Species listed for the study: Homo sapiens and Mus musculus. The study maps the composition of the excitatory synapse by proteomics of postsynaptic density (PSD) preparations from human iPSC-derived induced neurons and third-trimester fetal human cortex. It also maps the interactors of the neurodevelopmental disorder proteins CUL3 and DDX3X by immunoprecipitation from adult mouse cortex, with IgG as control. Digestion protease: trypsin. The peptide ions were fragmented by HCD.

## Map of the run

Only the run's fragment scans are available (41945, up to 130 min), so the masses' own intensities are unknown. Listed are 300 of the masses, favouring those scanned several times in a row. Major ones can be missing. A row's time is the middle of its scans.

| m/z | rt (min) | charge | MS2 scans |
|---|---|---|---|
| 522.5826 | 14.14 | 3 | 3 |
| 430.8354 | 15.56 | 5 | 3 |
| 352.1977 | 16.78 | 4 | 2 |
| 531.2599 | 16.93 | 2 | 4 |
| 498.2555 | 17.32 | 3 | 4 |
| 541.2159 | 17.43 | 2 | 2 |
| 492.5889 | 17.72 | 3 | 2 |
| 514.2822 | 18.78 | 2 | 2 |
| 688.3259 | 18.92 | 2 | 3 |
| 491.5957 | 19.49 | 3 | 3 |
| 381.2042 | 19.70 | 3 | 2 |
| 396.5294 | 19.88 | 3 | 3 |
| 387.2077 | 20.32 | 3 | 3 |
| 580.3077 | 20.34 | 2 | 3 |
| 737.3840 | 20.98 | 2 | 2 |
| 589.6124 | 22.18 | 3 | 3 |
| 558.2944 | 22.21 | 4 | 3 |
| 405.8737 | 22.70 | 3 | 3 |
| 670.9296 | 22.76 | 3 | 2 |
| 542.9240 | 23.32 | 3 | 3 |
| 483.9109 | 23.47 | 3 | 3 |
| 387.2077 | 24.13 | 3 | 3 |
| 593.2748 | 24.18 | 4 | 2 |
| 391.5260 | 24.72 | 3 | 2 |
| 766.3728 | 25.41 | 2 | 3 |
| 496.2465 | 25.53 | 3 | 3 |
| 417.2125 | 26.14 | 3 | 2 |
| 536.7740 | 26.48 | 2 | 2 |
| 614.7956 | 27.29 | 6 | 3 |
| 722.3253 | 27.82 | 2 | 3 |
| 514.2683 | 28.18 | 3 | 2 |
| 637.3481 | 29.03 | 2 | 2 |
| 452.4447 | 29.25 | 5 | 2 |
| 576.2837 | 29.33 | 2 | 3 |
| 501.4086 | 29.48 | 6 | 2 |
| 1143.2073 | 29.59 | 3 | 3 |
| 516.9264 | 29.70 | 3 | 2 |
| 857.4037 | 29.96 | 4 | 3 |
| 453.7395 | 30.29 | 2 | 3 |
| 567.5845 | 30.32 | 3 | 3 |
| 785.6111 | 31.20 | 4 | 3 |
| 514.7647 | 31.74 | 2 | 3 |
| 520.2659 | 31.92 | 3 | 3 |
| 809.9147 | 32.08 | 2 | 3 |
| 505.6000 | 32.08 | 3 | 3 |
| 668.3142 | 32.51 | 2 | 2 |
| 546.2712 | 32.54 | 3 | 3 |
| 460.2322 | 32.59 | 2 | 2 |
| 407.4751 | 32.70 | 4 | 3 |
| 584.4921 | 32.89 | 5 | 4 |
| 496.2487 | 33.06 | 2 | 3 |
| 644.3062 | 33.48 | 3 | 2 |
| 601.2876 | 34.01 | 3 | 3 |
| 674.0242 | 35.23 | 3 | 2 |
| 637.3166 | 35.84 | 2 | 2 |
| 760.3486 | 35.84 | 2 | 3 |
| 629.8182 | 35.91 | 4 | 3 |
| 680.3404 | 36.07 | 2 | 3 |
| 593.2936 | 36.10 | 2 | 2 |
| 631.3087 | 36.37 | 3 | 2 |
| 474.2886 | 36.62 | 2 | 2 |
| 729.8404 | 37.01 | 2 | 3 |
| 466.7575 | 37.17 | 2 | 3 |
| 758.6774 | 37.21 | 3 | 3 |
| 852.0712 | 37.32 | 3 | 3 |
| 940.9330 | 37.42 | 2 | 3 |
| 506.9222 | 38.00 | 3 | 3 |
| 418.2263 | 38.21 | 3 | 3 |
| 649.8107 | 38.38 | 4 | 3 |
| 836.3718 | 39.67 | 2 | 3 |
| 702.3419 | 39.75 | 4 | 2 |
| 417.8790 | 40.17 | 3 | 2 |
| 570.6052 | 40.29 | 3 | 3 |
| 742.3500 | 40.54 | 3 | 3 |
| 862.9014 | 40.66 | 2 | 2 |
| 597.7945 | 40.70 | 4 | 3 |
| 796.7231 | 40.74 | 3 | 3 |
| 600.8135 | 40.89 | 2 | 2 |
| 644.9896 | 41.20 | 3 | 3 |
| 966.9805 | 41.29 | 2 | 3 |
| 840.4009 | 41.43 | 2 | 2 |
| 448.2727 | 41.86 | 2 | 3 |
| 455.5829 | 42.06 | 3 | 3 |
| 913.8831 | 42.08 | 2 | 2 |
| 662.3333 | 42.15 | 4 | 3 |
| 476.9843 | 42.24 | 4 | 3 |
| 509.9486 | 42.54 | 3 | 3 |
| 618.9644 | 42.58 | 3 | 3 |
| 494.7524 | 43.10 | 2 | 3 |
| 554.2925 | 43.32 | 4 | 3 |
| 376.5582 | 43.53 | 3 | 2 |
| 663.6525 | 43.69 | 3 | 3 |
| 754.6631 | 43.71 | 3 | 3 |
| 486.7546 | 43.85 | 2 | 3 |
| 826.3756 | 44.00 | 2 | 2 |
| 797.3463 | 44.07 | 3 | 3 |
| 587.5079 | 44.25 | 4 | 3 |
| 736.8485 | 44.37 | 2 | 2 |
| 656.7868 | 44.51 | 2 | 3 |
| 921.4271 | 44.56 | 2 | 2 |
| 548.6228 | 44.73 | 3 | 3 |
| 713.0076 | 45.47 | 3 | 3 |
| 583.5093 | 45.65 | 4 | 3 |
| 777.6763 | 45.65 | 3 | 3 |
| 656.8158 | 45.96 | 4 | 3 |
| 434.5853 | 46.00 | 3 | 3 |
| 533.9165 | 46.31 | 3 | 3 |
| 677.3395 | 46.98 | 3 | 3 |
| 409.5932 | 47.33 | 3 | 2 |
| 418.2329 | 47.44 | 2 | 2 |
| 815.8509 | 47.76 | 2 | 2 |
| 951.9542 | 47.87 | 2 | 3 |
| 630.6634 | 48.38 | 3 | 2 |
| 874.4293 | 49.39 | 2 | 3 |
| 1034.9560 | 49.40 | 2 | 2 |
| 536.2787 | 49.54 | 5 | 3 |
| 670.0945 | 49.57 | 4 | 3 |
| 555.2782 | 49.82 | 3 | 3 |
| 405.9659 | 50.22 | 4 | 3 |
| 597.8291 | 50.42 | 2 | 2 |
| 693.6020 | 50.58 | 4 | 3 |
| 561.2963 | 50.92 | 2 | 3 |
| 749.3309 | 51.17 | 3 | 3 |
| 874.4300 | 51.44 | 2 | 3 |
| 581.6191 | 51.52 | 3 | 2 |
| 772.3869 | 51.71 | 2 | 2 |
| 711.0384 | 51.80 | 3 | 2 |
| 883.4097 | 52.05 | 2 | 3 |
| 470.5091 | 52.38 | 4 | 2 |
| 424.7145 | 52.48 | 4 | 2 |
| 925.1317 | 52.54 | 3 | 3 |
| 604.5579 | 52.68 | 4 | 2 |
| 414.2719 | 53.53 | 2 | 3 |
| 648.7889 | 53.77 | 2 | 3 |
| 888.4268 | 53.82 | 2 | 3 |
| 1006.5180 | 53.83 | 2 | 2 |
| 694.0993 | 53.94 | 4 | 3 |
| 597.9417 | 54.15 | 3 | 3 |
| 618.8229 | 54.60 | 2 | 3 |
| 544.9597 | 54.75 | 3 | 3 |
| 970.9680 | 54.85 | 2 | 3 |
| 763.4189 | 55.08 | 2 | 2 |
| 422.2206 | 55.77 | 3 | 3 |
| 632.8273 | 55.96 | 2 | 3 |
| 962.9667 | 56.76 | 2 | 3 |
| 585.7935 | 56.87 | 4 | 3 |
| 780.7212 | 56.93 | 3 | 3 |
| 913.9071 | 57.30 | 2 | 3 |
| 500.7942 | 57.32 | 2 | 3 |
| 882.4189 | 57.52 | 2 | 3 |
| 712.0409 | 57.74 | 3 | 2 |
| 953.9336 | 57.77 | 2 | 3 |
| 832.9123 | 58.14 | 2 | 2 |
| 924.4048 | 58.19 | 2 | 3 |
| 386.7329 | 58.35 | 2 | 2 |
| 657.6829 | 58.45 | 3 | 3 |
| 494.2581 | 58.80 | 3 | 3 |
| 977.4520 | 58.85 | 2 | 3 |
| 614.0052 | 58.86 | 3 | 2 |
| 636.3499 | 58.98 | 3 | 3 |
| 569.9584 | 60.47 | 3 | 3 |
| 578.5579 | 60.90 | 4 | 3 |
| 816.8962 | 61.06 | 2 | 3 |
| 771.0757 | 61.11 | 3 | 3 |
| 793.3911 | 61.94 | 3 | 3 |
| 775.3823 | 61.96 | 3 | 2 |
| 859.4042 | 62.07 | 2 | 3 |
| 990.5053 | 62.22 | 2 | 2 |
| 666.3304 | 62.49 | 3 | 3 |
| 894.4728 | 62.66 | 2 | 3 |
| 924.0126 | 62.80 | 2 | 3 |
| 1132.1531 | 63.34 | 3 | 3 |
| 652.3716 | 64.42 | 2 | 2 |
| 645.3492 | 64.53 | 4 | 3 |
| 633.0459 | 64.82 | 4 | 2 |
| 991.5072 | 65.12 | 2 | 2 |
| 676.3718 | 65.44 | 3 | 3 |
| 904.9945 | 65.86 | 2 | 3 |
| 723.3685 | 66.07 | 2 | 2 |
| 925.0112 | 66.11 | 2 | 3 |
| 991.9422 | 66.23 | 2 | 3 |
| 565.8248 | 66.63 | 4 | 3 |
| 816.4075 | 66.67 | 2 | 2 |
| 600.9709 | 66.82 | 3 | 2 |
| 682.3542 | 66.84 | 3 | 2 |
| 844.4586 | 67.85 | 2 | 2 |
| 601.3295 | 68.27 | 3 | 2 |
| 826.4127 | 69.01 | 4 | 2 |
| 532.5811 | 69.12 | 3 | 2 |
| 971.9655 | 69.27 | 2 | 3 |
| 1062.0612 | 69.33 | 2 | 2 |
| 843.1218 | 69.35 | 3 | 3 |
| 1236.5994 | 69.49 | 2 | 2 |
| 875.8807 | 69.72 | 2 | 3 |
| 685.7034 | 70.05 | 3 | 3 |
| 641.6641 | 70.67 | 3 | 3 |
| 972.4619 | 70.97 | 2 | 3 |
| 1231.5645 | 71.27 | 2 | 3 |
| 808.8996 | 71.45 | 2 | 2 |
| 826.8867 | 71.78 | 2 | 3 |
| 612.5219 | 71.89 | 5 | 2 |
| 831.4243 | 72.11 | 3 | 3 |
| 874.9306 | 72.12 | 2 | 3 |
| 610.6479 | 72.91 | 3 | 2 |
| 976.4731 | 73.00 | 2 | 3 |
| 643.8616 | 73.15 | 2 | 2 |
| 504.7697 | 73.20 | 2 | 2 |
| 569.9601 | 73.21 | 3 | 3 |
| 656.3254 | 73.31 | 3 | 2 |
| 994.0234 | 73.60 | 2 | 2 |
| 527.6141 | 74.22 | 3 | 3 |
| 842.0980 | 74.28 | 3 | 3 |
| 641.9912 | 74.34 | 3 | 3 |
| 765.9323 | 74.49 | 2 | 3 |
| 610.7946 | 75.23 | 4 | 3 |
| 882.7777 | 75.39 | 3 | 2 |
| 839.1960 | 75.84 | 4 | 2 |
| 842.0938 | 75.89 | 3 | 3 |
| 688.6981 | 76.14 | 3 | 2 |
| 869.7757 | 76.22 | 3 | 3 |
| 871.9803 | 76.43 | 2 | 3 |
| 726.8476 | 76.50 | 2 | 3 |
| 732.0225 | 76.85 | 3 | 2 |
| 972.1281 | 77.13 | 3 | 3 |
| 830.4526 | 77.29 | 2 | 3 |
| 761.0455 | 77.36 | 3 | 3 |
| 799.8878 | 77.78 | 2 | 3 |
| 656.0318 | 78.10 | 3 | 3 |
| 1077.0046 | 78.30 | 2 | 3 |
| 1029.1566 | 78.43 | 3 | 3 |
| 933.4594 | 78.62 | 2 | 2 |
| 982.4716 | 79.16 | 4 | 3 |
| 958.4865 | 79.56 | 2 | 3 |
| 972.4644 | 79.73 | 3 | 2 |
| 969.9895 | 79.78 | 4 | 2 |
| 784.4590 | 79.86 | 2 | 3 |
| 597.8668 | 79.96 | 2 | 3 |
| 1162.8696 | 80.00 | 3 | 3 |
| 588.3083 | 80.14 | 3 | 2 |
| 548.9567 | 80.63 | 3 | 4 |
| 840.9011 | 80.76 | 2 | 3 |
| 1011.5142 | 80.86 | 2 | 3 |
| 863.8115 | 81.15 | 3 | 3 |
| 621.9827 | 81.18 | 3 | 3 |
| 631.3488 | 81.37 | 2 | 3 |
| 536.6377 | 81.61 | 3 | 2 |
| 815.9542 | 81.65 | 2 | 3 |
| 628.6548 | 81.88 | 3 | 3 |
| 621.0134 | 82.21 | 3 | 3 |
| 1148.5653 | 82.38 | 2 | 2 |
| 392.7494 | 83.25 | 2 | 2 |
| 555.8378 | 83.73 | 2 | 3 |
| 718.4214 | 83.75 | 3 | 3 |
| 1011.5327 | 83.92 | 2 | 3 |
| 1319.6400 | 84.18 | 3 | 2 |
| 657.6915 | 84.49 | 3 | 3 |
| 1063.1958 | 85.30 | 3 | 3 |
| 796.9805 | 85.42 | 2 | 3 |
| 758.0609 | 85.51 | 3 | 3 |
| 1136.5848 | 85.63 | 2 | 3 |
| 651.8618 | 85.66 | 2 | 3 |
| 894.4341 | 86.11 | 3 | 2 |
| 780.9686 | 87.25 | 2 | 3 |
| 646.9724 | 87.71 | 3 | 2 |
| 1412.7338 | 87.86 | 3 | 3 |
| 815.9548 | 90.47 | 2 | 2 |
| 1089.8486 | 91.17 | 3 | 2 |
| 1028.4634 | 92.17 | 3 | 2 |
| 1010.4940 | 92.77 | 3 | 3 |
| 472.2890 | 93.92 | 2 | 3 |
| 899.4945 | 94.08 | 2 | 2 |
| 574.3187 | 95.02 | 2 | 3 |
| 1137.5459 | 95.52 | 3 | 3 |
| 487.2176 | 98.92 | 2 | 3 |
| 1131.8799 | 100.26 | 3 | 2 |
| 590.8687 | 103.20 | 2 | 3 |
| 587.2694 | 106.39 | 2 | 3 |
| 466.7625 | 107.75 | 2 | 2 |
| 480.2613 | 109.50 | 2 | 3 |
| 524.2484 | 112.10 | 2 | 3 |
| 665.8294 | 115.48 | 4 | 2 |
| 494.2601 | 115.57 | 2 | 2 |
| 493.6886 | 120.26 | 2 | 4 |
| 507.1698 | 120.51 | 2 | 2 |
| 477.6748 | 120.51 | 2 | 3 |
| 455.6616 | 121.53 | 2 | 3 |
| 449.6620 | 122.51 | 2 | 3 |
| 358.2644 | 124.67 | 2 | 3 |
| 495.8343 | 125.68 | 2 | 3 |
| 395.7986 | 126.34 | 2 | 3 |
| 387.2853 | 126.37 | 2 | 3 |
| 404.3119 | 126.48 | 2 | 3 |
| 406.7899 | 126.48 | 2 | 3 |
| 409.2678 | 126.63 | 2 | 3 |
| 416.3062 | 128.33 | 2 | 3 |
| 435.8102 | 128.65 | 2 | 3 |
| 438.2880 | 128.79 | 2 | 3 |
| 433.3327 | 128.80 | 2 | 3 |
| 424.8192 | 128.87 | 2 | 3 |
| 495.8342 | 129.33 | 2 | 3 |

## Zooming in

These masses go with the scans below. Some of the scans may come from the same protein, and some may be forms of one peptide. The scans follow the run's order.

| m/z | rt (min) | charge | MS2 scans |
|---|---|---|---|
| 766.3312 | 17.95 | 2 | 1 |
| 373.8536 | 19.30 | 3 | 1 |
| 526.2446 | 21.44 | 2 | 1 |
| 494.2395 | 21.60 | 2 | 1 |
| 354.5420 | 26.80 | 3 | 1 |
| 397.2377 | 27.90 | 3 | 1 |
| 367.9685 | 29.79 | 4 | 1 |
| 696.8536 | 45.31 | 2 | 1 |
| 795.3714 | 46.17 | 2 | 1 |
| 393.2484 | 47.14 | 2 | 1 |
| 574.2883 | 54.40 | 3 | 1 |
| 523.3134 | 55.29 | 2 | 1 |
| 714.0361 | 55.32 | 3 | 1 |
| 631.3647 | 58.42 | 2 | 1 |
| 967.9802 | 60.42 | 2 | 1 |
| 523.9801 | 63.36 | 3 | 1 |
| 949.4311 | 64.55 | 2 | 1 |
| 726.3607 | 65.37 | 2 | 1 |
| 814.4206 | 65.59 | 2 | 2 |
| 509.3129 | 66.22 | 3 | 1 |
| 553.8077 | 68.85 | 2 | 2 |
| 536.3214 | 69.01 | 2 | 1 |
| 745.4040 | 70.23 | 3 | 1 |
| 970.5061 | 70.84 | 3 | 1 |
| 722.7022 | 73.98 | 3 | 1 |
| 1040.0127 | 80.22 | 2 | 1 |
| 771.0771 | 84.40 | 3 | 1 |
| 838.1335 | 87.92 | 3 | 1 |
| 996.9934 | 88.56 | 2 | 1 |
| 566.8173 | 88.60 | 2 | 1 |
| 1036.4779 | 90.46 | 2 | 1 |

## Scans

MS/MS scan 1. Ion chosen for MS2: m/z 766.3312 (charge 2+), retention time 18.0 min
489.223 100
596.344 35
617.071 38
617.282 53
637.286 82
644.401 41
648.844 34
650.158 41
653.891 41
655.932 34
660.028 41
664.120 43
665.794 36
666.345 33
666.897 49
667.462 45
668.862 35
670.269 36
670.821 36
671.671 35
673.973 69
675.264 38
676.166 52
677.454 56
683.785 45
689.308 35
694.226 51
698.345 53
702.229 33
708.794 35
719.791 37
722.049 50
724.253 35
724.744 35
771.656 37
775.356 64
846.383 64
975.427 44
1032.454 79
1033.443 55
Proposed peptide: SGGGPGSGEAGTGAPC(+57.02)GR
Estimated probability: 0.90
Also possible: none
Peak annotations:
mz,ion
489.22,y4
617.28,y6
775.36,y8
846.38,y9
975.43,y10
1032.45,y11
637.29,y14^2+
665.79,y15^2+

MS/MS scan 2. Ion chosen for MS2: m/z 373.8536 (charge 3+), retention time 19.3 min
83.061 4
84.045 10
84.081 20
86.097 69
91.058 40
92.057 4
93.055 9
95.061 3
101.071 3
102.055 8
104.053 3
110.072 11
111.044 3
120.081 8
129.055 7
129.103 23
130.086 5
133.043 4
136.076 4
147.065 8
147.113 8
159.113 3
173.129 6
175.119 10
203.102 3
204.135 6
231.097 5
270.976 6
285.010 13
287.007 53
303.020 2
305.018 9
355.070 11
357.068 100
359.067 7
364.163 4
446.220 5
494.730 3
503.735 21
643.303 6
Proposed peptide: LDREEIC(+57.02)GK
Estimated probability: 0.85
Also possible: IDREEIC(+57.02)GK 0.15
Peak annotations for the first candidate:
mz,ion
147.11,y1
204.14,y2
364.16,y3
446.22,y7^2+
503.74,y8^2+
643.30,b5
129.10,y1-H2O
130.09,y1-NH3
494.73,y8-H2O^2+
84.05,imm E-H2O
84.08,imm K-NH3
86.10,imm L/I
102.06,imm E
133.04,imm C(cam)

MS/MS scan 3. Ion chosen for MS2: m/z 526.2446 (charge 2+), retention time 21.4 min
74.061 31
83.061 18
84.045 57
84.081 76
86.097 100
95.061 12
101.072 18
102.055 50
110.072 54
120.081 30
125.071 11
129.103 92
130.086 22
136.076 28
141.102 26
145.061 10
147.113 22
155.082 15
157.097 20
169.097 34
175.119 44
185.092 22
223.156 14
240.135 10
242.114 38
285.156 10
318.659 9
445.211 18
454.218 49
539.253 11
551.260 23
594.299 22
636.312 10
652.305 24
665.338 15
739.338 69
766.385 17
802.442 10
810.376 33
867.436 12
Proposed peptide: SGPASTFNDR
Estimated probability: 0.99
Also possible: none
Peak annotations:
mz,ion
175.12,y1
551.26,y4
652.31,y5
739.34,y6
810.38,y7
454.22,y8^2+
145.06,b2
242.11,b3
445.21,y8-H2O^2+
74.06,imm T
120.08,imm F

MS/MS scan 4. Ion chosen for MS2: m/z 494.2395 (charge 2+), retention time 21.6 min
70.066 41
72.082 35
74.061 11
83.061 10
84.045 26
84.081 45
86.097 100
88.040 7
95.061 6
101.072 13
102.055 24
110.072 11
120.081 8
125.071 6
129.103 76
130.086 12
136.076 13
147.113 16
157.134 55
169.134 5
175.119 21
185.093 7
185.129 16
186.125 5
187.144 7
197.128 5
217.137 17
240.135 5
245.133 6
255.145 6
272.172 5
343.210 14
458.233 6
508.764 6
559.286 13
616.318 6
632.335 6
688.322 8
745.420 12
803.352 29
Proposed peptide: ALDETDAPR
Estimated probability: 0.99
Also possible: none
Peak annotations:
mz,ion
175.12,y1
272.17,y2
343.21,y3
458.23,y4
559.29,y5
688.32,y6
803.35,y7
185.13,b2
255.15,y2-NH3
157.13,a2
70.07,imm P
74.06,imm T
84.05,imm E-H2O
86.10,imm L/I
88.04,imm D
102.06,imm E

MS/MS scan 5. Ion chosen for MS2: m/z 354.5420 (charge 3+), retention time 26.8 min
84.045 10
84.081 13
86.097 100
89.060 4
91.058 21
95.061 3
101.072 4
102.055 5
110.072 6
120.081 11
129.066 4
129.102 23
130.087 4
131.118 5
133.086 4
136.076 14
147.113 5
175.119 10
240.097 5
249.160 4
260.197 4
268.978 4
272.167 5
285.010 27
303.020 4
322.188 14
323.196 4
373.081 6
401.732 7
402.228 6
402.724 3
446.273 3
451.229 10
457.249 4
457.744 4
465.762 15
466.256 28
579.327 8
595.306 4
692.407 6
Proposed peptide: LQQLKEFR
Estimated probability: 0.99
Also possible: none
Peak annotations:
mz,ion
175.12,y1
322.19,y2
451.23,y3
579.33,y4
692.41,y5
401.73,y6-H2O^2+
402.23,y6-NH3^2+
465.76,y7-H2O^2+
466.26,y7-NH3^2+
84.05,imm E-H2O
84.08,imm K-NH3
86.10,imm L/I
101.07,imm Q
102.06,imm E
120.08,imm F

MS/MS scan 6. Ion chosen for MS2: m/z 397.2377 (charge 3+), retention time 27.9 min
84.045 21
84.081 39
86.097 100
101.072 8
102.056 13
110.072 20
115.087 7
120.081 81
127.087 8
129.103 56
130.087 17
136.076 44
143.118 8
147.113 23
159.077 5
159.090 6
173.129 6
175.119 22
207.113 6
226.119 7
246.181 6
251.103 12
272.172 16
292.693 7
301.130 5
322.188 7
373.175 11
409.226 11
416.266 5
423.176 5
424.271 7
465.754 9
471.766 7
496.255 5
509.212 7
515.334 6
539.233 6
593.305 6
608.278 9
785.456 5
Proposed peptide: IKYSGGPQIVK
Estimated probability: 0.90
Also possible: none
Peak annotations:
mz,ion
147.11,y1
246.18,y2
292.69,y5^2+
785.46,y8
129.10,y1-H2O
130.09,y1-NH3
465.75,y9-H2O^2+
84.05,imm Q-NH3
84.08,imm K-NH3
86.10,imm L/I
101.07,imm Q
136.08,imm Y

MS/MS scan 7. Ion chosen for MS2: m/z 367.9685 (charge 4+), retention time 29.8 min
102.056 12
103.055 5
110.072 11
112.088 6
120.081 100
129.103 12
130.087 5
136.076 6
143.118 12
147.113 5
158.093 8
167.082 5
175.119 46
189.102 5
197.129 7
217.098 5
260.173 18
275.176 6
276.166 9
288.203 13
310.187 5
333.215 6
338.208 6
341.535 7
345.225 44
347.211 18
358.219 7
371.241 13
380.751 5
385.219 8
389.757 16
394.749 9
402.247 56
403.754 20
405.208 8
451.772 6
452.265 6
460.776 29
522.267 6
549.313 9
Proposed peptide: RKHLGTLNFGGIR
Estimated probability: 0.99
Also possible: none
Peak annotations:
mz,ion
175.12,y1
288.20,y2
345.23,y3
402.25,y4
549.31,y5
347.21,b6^2+
403.75,b7^2+
460.78,b8^2+
158.09,y1-NH3
385.22,y4-NH3
338.21,b6-H2O^2+
394.75,b7-H2O^2+
451.77,b8-H2O^2+
452.27,b8-NH3^2+
110.07,imm H
112.09,imm R-NH3
120.08,imm F

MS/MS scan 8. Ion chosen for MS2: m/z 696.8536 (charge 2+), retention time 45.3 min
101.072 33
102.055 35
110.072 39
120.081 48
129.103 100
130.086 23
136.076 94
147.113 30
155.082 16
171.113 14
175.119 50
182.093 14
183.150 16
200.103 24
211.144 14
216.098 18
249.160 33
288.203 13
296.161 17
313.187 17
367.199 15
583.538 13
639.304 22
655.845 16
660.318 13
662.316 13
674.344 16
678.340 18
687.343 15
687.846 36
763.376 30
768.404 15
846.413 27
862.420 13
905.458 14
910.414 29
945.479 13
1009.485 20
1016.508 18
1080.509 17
Proposed peptide: QALAVM(+15.99)SC(+57.02)EVLR
Estimated probability: 0.99
Also possible: none
Peak annotations:
mz,ion
175.12,y1
288.20,y2
763.38,y6
910.41,y7
1009.49,y8
1080.51,y9
200.10,b2
313.19,b3
846.41,y7-CH4SO
945.48,y8-CH4SO
182.09,b2-H2O
296.16,b3-NH3
367.20,b4-NH3
101.07,a1
687.85,parent-H2O^2+
102.06,imm E

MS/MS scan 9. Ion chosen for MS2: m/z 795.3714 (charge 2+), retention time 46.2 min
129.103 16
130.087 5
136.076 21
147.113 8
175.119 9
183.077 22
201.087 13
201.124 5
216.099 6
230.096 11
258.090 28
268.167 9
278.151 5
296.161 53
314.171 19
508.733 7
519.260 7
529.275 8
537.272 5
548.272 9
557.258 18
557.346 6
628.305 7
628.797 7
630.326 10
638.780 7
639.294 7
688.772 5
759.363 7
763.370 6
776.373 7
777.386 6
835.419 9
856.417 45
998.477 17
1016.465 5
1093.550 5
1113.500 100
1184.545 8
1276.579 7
Proposed peptide: (+42.01)-ASLYPC(+57.02)PETPQER
Estimated probability: 0.80
Also possible: anything else 0.20
Peak annotations:
mz,ion
175.12,y1
529.28,y4
630.33,y5
759.36,y6
856.42,y7
1016.47,y8
508.73,y8^2+
1113.50,y9
557.26,y9^2+
1276.58,y10
638.78,y10^2+
201.09,b2
314.17,b3
183.08,b2-H2O
296.16,b3-H2O
201.12,int SL
230.10,int PC(+57.02)-CO
258.09,int PC(+57.02)
136.08,imm Y

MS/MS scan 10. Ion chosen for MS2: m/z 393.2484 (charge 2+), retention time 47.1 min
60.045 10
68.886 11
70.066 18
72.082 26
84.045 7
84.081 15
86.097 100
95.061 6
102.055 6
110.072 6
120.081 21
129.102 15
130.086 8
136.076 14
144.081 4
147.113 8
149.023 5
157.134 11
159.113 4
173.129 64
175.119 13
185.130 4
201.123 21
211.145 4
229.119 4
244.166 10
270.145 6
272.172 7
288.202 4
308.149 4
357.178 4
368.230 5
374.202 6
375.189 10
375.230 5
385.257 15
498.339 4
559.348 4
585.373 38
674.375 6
Proposed peptide: SLSLPIR
Estimated probability: 0.99
Also possible: none
Peak annotations:
mz,ion
175.12,y1
288.20,y2
385.26,y3
498.34,y4
585.37,y5
201.12,b2
368.23,y3-NH3
270.15,b3-H2O
60.05,a1
173.13,a2
211.15,int LP
70.07,imm P
86.10,imm L/I

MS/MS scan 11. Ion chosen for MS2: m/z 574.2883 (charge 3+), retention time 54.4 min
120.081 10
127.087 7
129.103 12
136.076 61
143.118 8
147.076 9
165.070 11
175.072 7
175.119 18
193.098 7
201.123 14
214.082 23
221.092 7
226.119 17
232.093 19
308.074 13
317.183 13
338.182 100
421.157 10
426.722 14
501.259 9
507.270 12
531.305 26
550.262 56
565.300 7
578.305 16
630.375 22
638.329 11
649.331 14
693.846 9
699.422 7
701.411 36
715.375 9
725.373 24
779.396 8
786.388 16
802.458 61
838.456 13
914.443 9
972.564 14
Proposed peptide: YGPQFTLQHVPDYR
Estimated probability: 0.99
Also possible: none
Peak annotations:
mz,ion
175.12,y1
338.18,y2
550.26,y4
649.33,y5
786.39,y6
914.44,y7
638.33,y10^2+
779.40,y13^2+
221.09,b2
693.85,y11-NH3^2+
193.10,a2
226.12,int PQ
715.38,int PQFTLQ
120.08,imm F
136.08,imm Y
Likely co-fragmented peptide: SSGLTAVWVAR [z=2] - b2 175.07, b3 232.09, y4 531.31, y5 630.38, y6 701.41, y7 802.46, y9 972.56

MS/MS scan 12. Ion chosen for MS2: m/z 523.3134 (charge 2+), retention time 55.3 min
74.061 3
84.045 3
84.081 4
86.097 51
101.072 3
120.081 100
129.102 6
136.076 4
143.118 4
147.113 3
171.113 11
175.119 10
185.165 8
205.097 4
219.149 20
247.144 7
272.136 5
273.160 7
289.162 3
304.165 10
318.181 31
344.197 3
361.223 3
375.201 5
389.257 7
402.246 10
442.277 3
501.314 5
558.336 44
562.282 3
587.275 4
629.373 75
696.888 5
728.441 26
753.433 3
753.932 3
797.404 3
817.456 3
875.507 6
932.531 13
Proposed peptide: LGFVAGVINR
Estimated probability: 0.99
Also possible: none
Peak annotations:
mz,ion
175.12,y1
289.16,y2
402.25,y3
501.31,y4
558.34,y5
629.37,y6
728.44,y7
875.51,y8
932.53,y9
171.11,b2
318.18,b3
272.14,y2-NH3
143.12,a2
205.10,int GF
219.15,int FV-CO
247.14,int FV
304.17,int GFV
375.20,int GFVA
86.10,imm L/I
120.08,imm F

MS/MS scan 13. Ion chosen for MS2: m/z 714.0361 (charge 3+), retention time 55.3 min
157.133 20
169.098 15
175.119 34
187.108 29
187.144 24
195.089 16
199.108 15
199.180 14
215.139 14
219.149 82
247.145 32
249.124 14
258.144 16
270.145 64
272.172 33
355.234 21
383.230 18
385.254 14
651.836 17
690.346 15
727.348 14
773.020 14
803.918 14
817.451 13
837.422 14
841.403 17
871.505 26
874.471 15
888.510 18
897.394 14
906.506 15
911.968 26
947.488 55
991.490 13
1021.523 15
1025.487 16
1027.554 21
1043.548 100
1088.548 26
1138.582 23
Proposed peptide: VFASELNAGIIKTDQNYEK
Estimated probability: 0.90
Also possible: none
Peak annotations:
mz,ion
897.39,y7
1025.49,y8
1138.58,y9
803.92,y14^2+
911.97,y16^2+
947.49,y17^2+
247.15,b2
258.14,y2-H2O
219.15,a2
355.23,int AGII

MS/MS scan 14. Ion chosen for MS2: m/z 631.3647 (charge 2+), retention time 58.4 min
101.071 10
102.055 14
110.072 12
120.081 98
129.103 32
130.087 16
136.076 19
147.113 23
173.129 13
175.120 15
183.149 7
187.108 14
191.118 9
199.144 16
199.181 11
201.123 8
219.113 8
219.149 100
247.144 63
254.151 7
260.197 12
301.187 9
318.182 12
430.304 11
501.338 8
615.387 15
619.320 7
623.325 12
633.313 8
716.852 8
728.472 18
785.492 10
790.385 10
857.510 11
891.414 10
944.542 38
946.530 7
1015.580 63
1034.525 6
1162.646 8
Proposed peptide: VFASELNAGIIK
Estimated probability: 0.99
Also possible: none
Peak annotations:
mz,ion
147.11,y1
260.20,y2
430.30,y4
501.34,y5
615.39,y6
728.47,y7
857.51,y8
944.54,y9
1015.58,y10
1162.65,y11
247.14,b2
318.18,b3
129.10,y1-H2O
130.09,y1-NH3
219.15,a2
191.12,int FA-CO
219.11,int FA
102.06,imm E
120.08,imm F

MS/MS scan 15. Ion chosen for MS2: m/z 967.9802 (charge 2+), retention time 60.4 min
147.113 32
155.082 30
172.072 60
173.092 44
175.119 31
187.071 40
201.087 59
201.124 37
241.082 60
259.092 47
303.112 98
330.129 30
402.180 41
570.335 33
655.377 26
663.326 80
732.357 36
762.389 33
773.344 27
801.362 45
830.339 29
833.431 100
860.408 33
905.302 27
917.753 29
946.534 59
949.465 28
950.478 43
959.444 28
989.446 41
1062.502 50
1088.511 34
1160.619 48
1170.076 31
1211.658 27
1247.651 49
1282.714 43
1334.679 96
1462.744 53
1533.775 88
Proposed peptide: GNMVAQSSDVIAVC(+57.02)QSLR
Estimated probability: 0.99
Also possible: none
Peak annotations:
mz,ion
175.12,y1
663.33,y5
762.39,y6
833.43,y7
1160.62,y10
1247.65,y11
1334.68,y12
1462.74,y13
1533.78,y14
172.07,b2
303.11,b3
402.18,b4
989.45,b10
201.12,int SL

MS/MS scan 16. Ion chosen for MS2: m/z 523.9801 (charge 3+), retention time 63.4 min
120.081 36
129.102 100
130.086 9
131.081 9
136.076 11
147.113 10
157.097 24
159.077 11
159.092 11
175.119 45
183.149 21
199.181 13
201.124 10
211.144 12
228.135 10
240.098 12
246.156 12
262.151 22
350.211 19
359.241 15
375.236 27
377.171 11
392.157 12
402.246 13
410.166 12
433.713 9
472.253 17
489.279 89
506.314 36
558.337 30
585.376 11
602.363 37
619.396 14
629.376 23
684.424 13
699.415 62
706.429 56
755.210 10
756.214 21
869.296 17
Compared with scan 12, this peptide measures about 524.31 Da heavier. Recurring here: that scan's y1, y3, y5 and y6.
Proposed peptide: GTPLRLGFVAGVINR
Estimated probability: 0.90
Also possible: none
Peak annotations:
mz,ion
175.12,y1
402.25,y3
558.34,y5
629.38,y6
706.43,y13^2+
159.08,b2
131.08,a2
228.14,a3
684.42,int PLRLGF
120.08,imm F

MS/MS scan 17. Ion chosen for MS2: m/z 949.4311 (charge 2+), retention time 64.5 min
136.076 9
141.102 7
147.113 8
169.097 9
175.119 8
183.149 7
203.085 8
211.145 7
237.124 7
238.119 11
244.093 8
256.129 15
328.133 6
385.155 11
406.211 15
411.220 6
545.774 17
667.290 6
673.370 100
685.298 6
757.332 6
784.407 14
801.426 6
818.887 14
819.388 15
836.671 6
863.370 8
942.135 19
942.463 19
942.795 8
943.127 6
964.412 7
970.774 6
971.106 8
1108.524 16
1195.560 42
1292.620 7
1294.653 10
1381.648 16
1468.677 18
Proposed peptide: SSSPASWSC(+57.02)FQPGLC(+57.02)VK
Estimated probability: 0.99
Also possible: none
Peak annotations:
mz,ion
147.11,y1
406.21,y3
673.37,y6
801.43,y7
1108.52,y9
1195.56,y10
1381.65,y11
1468.68,y12
818.89,y14^2+
784.41,y7-NH3
244.09,b3-H2O
685.30,b7-H2O
141.10,int PA-CO
169.10,int PA
238.12,int SPA-H2O
256.13,int SPA
819.39,y14^2+ isotope

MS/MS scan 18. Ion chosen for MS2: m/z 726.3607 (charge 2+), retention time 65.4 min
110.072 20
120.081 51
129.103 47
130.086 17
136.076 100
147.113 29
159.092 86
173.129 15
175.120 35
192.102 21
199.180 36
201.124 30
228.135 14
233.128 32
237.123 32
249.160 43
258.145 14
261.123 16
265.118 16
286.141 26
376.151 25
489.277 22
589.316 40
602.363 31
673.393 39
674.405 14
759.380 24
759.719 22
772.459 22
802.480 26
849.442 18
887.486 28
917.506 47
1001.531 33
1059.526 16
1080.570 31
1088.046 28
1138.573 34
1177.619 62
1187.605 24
Proposed peptide: YTWNDVGQLVEK
Estimated probability: 0.99
Also possible: none
Peak annotations:
mz,ion
147.11,y1
673.39,y6
772.46,y7
887.49,y8
1001.53,y9
1187.61,y10
265.12,b2
129.10,y1-H2O
130.09,y1-NH3
258.15,y2-H2O
237.12,a2
136.08,imm Y
159.09,imm W

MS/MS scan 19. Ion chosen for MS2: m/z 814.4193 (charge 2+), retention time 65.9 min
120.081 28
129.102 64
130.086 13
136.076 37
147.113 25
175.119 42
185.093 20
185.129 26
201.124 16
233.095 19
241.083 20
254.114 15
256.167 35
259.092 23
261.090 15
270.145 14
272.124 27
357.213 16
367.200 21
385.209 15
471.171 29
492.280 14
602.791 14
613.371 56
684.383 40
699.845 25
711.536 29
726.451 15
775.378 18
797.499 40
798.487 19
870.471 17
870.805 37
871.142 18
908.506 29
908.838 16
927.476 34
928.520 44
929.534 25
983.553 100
Proposed peptide: MEPSSLPQEIIANAK
Estimated probability: 0.60
Also possible: anything else 0.40
Peak annotations:
mz,ion
147.11,y1
983.55,y9
492.28,y9^2+
684.38,y13^2+
261.09,b2
129.10,y1-H2O
130.09,y1-NH3
201.12,y2-NH3
233.10,a2
254.11,int PSS-H2O
272.12,int PSS
385.21,int PSSL

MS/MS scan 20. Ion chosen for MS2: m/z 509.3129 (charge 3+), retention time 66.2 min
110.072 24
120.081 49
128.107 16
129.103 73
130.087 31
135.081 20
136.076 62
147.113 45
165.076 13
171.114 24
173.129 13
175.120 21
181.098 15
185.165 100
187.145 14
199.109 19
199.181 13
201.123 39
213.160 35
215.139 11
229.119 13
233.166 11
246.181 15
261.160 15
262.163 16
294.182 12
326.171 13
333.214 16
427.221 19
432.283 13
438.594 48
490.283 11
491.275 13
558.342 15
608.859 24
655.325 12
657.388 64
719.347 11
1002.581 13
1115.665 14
Proposed peptide: LVPTLDLDKVVSVK
Estimated probability: 0.99
Also possible: none
Peak annotations:
mz,ion
147.11,y1
246.18,y2
333.21,y3
432.28,y4
1002.58,y9
1115.67,y10
558.34,y10^2+
608.86,y11^2+
657.39,y12^2+
438.59,y12^3+
213.16,b2
129.10,y1-H2O
130.09,y1-NH3
185.17,a2
427.22,int PTLD

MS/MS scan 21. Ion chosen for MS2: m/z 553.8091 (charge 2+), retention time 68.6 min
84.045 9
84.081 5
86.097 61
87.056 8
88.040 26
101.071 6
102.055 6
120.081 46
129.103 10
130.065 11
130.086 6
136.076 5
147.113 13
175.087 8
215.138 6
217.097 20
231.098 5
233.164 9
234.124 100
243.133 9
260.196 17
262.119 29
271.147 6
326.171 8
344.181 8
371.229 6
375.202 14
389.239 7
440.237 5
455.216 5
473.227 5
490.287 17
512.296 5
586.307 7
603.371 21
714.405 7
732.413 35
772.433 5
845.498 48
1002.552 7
Proposed peptide: NFLELTELK
Estimated probability: 0.99
Also possible: none
Peak annotations:
mz,ion
147.11,y1
260.20,y2
389.24,y3
490.29,y4
603.37,y5
732.41,y6
845.50,y7
262.12,b2
375.20,b3
129.10,y1-H2O
130.09,y1-NH3
371.23,y3-H2O
714.41,y6-H2O
87.06,a1
234.12,a2
215.14,int LT
231.10,int TE
243.13,int LE
326.17,int ELT-H2O
344.18,int ELT
473.23,int ELTE
84.05,imm E-H2O
84.08,imm K-NH3
86.10,imm L/I
102.06,imm E
120.08,imm F

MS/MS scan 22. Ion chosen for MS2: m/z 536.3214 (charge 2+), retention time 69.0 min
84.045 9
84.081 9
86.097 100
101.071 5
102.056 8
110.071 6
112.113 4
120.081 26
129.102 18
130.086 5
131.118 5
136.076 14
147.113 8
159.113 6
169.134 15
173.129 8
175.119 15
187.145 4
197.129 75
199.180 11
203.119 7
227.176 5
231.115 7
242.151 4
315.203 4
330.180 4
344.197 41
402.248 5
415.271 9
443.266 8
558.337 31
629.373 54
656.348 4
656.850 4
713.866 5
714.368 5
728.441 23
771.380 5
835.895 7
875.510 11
Relative to scan 12, this peptide measures about 26.02 Da heavier. Shared peaks include that scan's y1, y3, y5, y6, y7 and y8. Moved by the same mass: scan 12's b2 to 197.13, b3 to 344.20.
Proposed peptide: (+26.02)-LGFVAGVINR
Estimated probability: 0.90
Also possible: none
Peak annotations:
mz,ion
175.12,y1
402.25,y3
558.34,y5
629.37,y6
728.44,y7
875.51,y8
197.13,b2
344.20,b3
443.27,b4
112.11,a1
169.13,a2
415.27,a4
86.10,imm L/I
120.08,imm F

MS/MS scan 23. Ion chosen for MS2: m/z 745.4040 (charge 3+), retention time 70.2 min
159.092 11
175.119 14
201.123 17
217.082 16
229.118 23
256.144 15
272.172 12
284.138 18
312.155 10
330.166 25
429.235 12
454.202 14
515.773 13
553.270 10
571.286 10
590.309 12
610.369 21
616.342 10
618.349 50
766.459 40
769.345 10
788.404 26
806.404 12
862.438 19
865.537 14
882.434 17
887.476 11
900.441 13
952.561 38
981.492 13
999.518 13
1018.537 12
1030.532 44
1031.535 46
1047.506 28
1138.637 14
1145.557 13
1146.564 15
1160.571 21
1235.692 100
Proposed peptide: AGGTGGAVSELVPWSVGVGHVVAK
Estimated probability: 0.90
Also possible: none
Peak annotations:
mz,ion
610.37,y6
766.46,y8
865.54,y9
952.56,y10
1138.64,y11
1235.69,y12
618.35,y12^2+
571.29,b8
900.44,b11
999.52,b12
201.12,y2-NH3
454.20,b7-H2O
553.27,b8-H2O
769.35,b10-H2O
882.43,b11-H2O
981.49,b12-H2O
217.08,int SE
256.14,int PW-CO
284.14,int PW
312.16,int SEL-H2O
330.17,int SEL
429.24,int VSEL
159.09,imm W

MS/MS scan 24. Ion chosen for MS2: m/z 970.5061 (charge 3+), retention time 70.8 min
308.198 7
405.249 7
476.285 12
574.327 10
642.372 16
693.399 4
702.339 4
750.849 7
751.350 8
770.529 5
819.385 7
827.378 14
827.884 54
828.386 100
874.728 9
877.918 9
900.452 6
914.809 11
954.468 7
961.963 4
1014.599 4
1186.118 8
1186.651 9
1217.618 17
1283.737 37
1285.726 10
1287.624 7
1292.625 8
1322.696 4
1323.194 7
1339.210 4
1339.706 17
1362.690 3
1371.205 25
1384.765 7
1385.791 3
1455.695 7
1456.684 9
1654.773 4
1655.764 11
Proposed peptide: APPPLPPVYSM(+15.99)ETETPTAEDIQLLKR
Estimated probability: 0.90
Also possible: none
Peak annotations:
mz,ion
770.53,y6
1014.60,y8
1283.74,y11
642.37,y11^2+
1217.62,y21^2+
1322.70,y23^2+
1371.21,y24^2+
476.29,b5
1339.21,y24-CH4SO^2+
1362.69,y24-NH3^2+
308.20,int PPL
405.25,int PPPL
1323.19,y23^2+ isotope

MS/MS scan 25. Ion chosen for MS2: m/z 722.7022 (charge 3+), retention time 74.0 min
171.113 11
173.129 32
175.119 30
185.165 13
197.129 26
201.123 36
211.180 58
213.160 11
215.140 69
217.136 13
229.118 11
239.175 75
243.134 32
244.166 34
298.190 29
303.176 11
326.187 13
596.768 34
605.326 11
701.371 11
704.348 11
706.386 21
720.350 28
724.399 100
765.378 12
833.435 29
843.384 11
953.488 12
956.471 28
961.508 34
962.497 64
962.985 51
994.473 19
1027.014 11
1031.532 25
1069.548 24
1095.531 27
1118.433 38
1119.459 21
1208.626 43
Proposed peptide: LEEEADRLITYLDQTTQK
Estimated probability: 0.90
Also possible: none
Peak annotations:
mz,ion
605.33,y5
720.35,y6
833.44,y7
962.50,y16^2+
1027.01,y17^2+
243.13,b2
843.38,b7
956.47,b8
1069.55,b9
953.49,y16-H2O^2+
215.14,a2

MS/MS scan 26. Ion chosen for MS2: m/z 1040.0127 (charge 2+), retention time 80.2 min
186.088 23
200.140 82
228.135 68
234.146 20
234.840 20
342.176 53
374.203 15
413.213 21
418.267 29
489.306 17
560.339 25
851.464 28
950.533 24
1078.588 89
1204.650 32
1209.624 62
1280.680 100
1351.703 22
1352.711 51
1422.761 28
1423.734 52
Proposed peptide: NINADEAAAMGAVYQAAALSK
Estimated probability: 0.99
Also possible: none
Peak annotations:
mz,ion
234.15,y2
418.27,y4
489.31,y5
560.34,y6
851.46,y8
950.53,y9
1078.59,y11
1209.62,y12
1280.68,y13
1351.70,y14
1422.76,y15
228.14,b2
342.18,b3
413.21,b4
200.14,a2
186.09,int NA

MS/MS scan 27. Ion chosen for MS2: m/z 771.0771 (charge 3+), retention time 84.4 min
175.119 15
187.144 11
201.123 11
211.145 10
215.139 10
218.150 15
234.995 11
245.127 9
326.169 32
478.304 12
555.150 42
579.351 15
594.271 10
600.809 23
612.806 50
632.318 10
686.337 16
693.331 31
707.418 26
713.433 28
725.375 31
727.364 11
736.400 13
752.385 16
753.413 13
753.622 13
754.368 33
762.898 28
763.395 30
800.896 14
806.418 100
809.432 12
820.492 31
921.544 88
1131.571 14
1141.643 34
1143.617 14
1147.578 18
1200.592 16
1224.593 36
Proposed peptide: VGADNHVLPLDC(+57.02)VTLQTFLAK
Estimated probability: 0.99
Also possible: none
Peak annotations:
mz,ion
218.15,y2
478.30,y4
579.35,y5
707.42,y6
820.49,y7
921.54,y8
753.41,y13^2+
594.27,b6
693.33,b7
806.42,b8
1131.57,b11
201.12,y2-NH3
326.17,int PLD

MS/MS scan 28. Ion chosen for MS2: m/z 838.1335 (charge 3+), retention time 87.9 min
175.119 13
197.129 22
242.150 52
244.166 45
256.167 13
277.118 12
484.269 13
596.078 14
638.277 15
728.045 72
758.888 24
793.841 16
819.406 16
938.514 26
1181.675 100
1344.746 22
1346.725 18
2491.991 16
Proposed peptide: VAALEASGTLAALYPVAFSSHLVPK
Estimated probability: 0.60
Also possible: anything else 0.40
Peak annotations:
mz,ion
244.17,y2
1181.68,y11
1344.75,y12
242.15,b3
484.27,b5
197.13,int PV
256.17,int AAL

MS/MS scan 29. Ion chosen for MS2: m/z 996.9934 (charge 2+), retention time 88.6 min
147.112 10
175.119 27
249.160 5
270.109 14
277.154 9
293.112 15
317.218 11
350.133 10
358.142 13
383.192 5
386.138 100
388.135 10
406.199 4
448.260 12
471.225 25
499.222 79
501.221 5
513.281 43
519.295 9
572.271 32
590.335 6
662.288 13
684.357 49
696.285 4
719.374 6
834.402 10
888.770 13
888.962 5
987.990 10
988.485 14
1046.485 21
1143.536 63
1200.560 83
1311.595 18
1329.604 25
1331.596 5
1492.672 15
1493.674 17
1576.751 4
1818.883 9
Proposed peptide: unassigned

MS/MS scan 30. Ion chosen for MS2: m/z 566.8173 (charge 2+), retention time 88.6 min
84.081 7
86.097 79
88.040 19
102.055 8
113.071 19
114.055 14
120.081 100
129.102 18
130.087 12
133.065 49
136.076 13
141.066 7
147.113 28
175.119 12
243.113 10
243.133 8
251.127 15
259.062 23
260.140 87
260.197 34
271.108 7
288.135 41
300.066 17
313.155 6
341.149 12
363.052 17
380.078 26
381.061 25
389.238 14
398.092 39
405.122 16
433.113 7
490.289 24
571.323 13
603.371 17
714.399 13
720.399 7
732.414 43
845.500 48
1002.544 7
Against scan 21, the neutral mass is about 26.02 Da heavier. Shared peaks include scan 21's y1, y2, y3, y4, y5, y6 and y7. Moved by the same mass: that scan's b2 to 288.14.
Proposed peptide: (+26.02)-NFLELTELK
Estimated probability: 0.80
Also possible: anything else 0.20
Peak annotations:
mz,ion
147.11,y1
260.20,y2
389.24,y3
490.29,y4
603.37,y5
732.41,y6
845.50,y7
141.07,b1
288.14,b2
129.10,y1-H2O
130.09,y1-NH3
714.40,y6-H2O
271.11,b2-NH3
113.07,a1
260.14,a2
243.13,int LE
84.08,imm K-NH3
86.10,imm L/I
102.06,imm E
120.08,imm F

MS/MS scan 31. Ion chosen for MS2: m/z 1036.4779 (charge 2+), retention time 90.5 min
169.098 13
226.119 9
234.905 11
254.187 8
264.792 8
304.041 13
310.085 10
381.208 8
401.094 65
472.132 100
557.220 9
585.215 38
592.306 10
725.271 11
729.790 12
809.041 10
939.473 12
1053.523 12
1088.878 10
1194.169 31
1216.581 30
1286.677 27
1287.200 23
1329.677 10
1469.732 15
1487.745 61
Proposed peptide: C(+39.99)C(+57.02)PAIGTLYNTNTLESFK
Estimated probability: 0.90
Also possible: none
Peak annotations:
mz,ion
381.21,y3
939.47,y8
1053.52,y9
1216.58,y10
1329.68,y11
1487.75,y13
304.04,b2
401.09,b3
472.13,b4
585.22,b5
1469.73,y13-H2O
725.27,b7-H2O
557.22,a5
169.10,int PA

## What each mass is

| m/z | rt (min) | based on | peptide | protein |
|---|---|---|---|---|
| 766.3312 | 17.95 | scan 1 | SGGGPGSGEAGTGAPC(+57.02)GR | SYT3 |
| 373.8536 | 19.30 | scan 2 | LDREEIC(+57.02)GK | PCDHGB4 (or a close relative) |
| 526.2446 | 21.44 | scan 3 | SGPASTFNDR | LARS1 |
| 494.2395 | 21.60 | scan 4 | ALDETDAPR | PCDHA4 (or a close relative) |
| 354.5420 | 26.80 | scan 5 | LQQLKEFR | TARS1 |
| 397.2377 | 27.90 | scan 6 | IKYSGGPQIVK | PPP2R5D |
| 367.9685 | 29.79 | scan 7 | RKHLGTLNFGGIR | ATP6V0A1 |
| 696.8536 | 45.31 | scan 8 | QALAVM(+15.99)SC(+57.02)EVLR | CORO7 |
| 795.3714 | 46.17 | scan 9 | (+42.01)-ASLYPC(+57.02)PETPQER (uncertain) | ATP6V0A1, if the peptide is right |
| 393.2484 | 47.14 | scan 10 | SLSLPIR | PCDHA4 (or a close relative) |
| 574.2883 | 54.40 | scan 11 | YGPQFTLQHVPDYR | PCDHGB4 (or a close relative) |
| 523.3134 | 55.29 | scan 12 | LGFVAGVINR | ATP6V0A1 |
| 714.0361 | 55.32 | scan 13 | VFASELNAGIIKTDQNYEK | LARS1 |
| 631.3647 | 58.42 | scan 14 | VFASELNAGIIK | LARS1 |
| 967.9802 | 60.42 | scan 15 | GNMVAQSSDVIAVC(+57.02)QSLR | MMS19 |
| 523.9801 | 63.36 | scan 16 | GTPLRLGFVAGVINR | ATP6V0A1 |
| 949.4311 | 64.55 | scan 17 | SSSPASWSC(+57.02)FQPGLC(+57.02)VK | PCDHGB4 |
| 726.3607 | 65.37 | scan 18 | YTWNDVGQLVEK | AGL |
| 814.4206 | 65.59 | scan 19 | MEPSSLPQEIIANAK (uncertain) | CACNA1E, if the peptide is right |
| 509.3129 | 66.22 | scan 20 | LVPTLDLDKVVSVK | ATG7 |
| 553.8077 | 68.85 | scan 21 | NFLELTELK | ATP6V0A1 |
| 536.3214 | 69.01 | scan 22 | (+26.02)-LGFVAGVINR | ATP6V0A1 |
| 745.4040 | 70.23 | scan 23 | AGGTGGAVSELVPWSVGVGHVVAK | PCDHA4 |
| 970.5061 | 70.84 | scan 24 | APPPLPPVYSM(+15.99)ETETPTAEDIQLLKR | PPP2R5D |
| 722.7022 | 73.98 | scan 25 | LEEEADRLITYLDQTTQK | CUL4B |
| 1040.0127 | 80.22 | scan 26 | NINADEAAAMGAVYQAAALSK | HYOU1 |
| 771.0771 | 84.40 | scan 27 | VGADNHVLPLDC(+57.02)VTLQTFLAK | AGL |
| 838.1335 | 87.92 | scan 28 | VAALEASGTLAALYPVAFSSHLVPK (uncertain) | MMS19, if the peptide is right |
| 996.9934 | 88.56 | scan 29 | unlabelled | - |
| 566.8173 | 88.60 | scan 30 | (+26.02)-NFLELTELK (uncertain) | ATP6V0A1, if the peptide is right |
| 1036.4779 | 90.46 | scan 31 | C(+39.99)C(+57.02)PAIGTLYNTNTLESFK | ATG7 |

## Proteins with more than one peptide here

- Scans 2, 11 and 17: 3 peptides of Protocadherin gamma-B4 (PCDHGB4, Q9UN71). These scans cover residues 90-98, 716-732 and 870-883 of its 923 residues. 2 of the peptides could also come from a close relative.
- Scans 3, 13 and 14: 3 peptides of Leucine--tRNA ligase, cytoplasmic (LARS1, Q9P2J5). These scans cover residues 786-814 of its 1176 residues.
- Scans 4, 10 and 23: 3 peptides of Protocadherin alpha-4 (PCDHA4, Q9UN74). These scans cover residues 354-360, 570-593 and 636-644 of its 947 residues. 2 of the peptides could also come from a close relative.
- Scans 6 and 24: 2 peptides of Serine/threonine-protein phosphatase 2A 56 kDa regulatory subunit delta isoform (PPP2R5D, Q14738). These scans cover residues 72-82 and 524-549 of its 602 residues.
- Scans 7, 12, 16, 21 and 22: 4 peptides of V-type proton ATPase 116 kDa subunit a 1 (ATP6V0A1, Q93050). These scans cover residues 121-129, 163-177 and 665-677 of its 837 residues. Scans 9 and 30 may belong here too.
- Scans 18 and 27: 2 peptides of Glycogen debranching enzyme (AGL, P35573). These scans cover residues 115-135 and 192-203 of its 1532 residues.
- Scans 20 and 31: 2 peptides of Ubiquitin-like modifier-activating enzyme ATG7 (ATG7, O95352). These scans cover residues 80-97 and 344-357 of its 703 residues.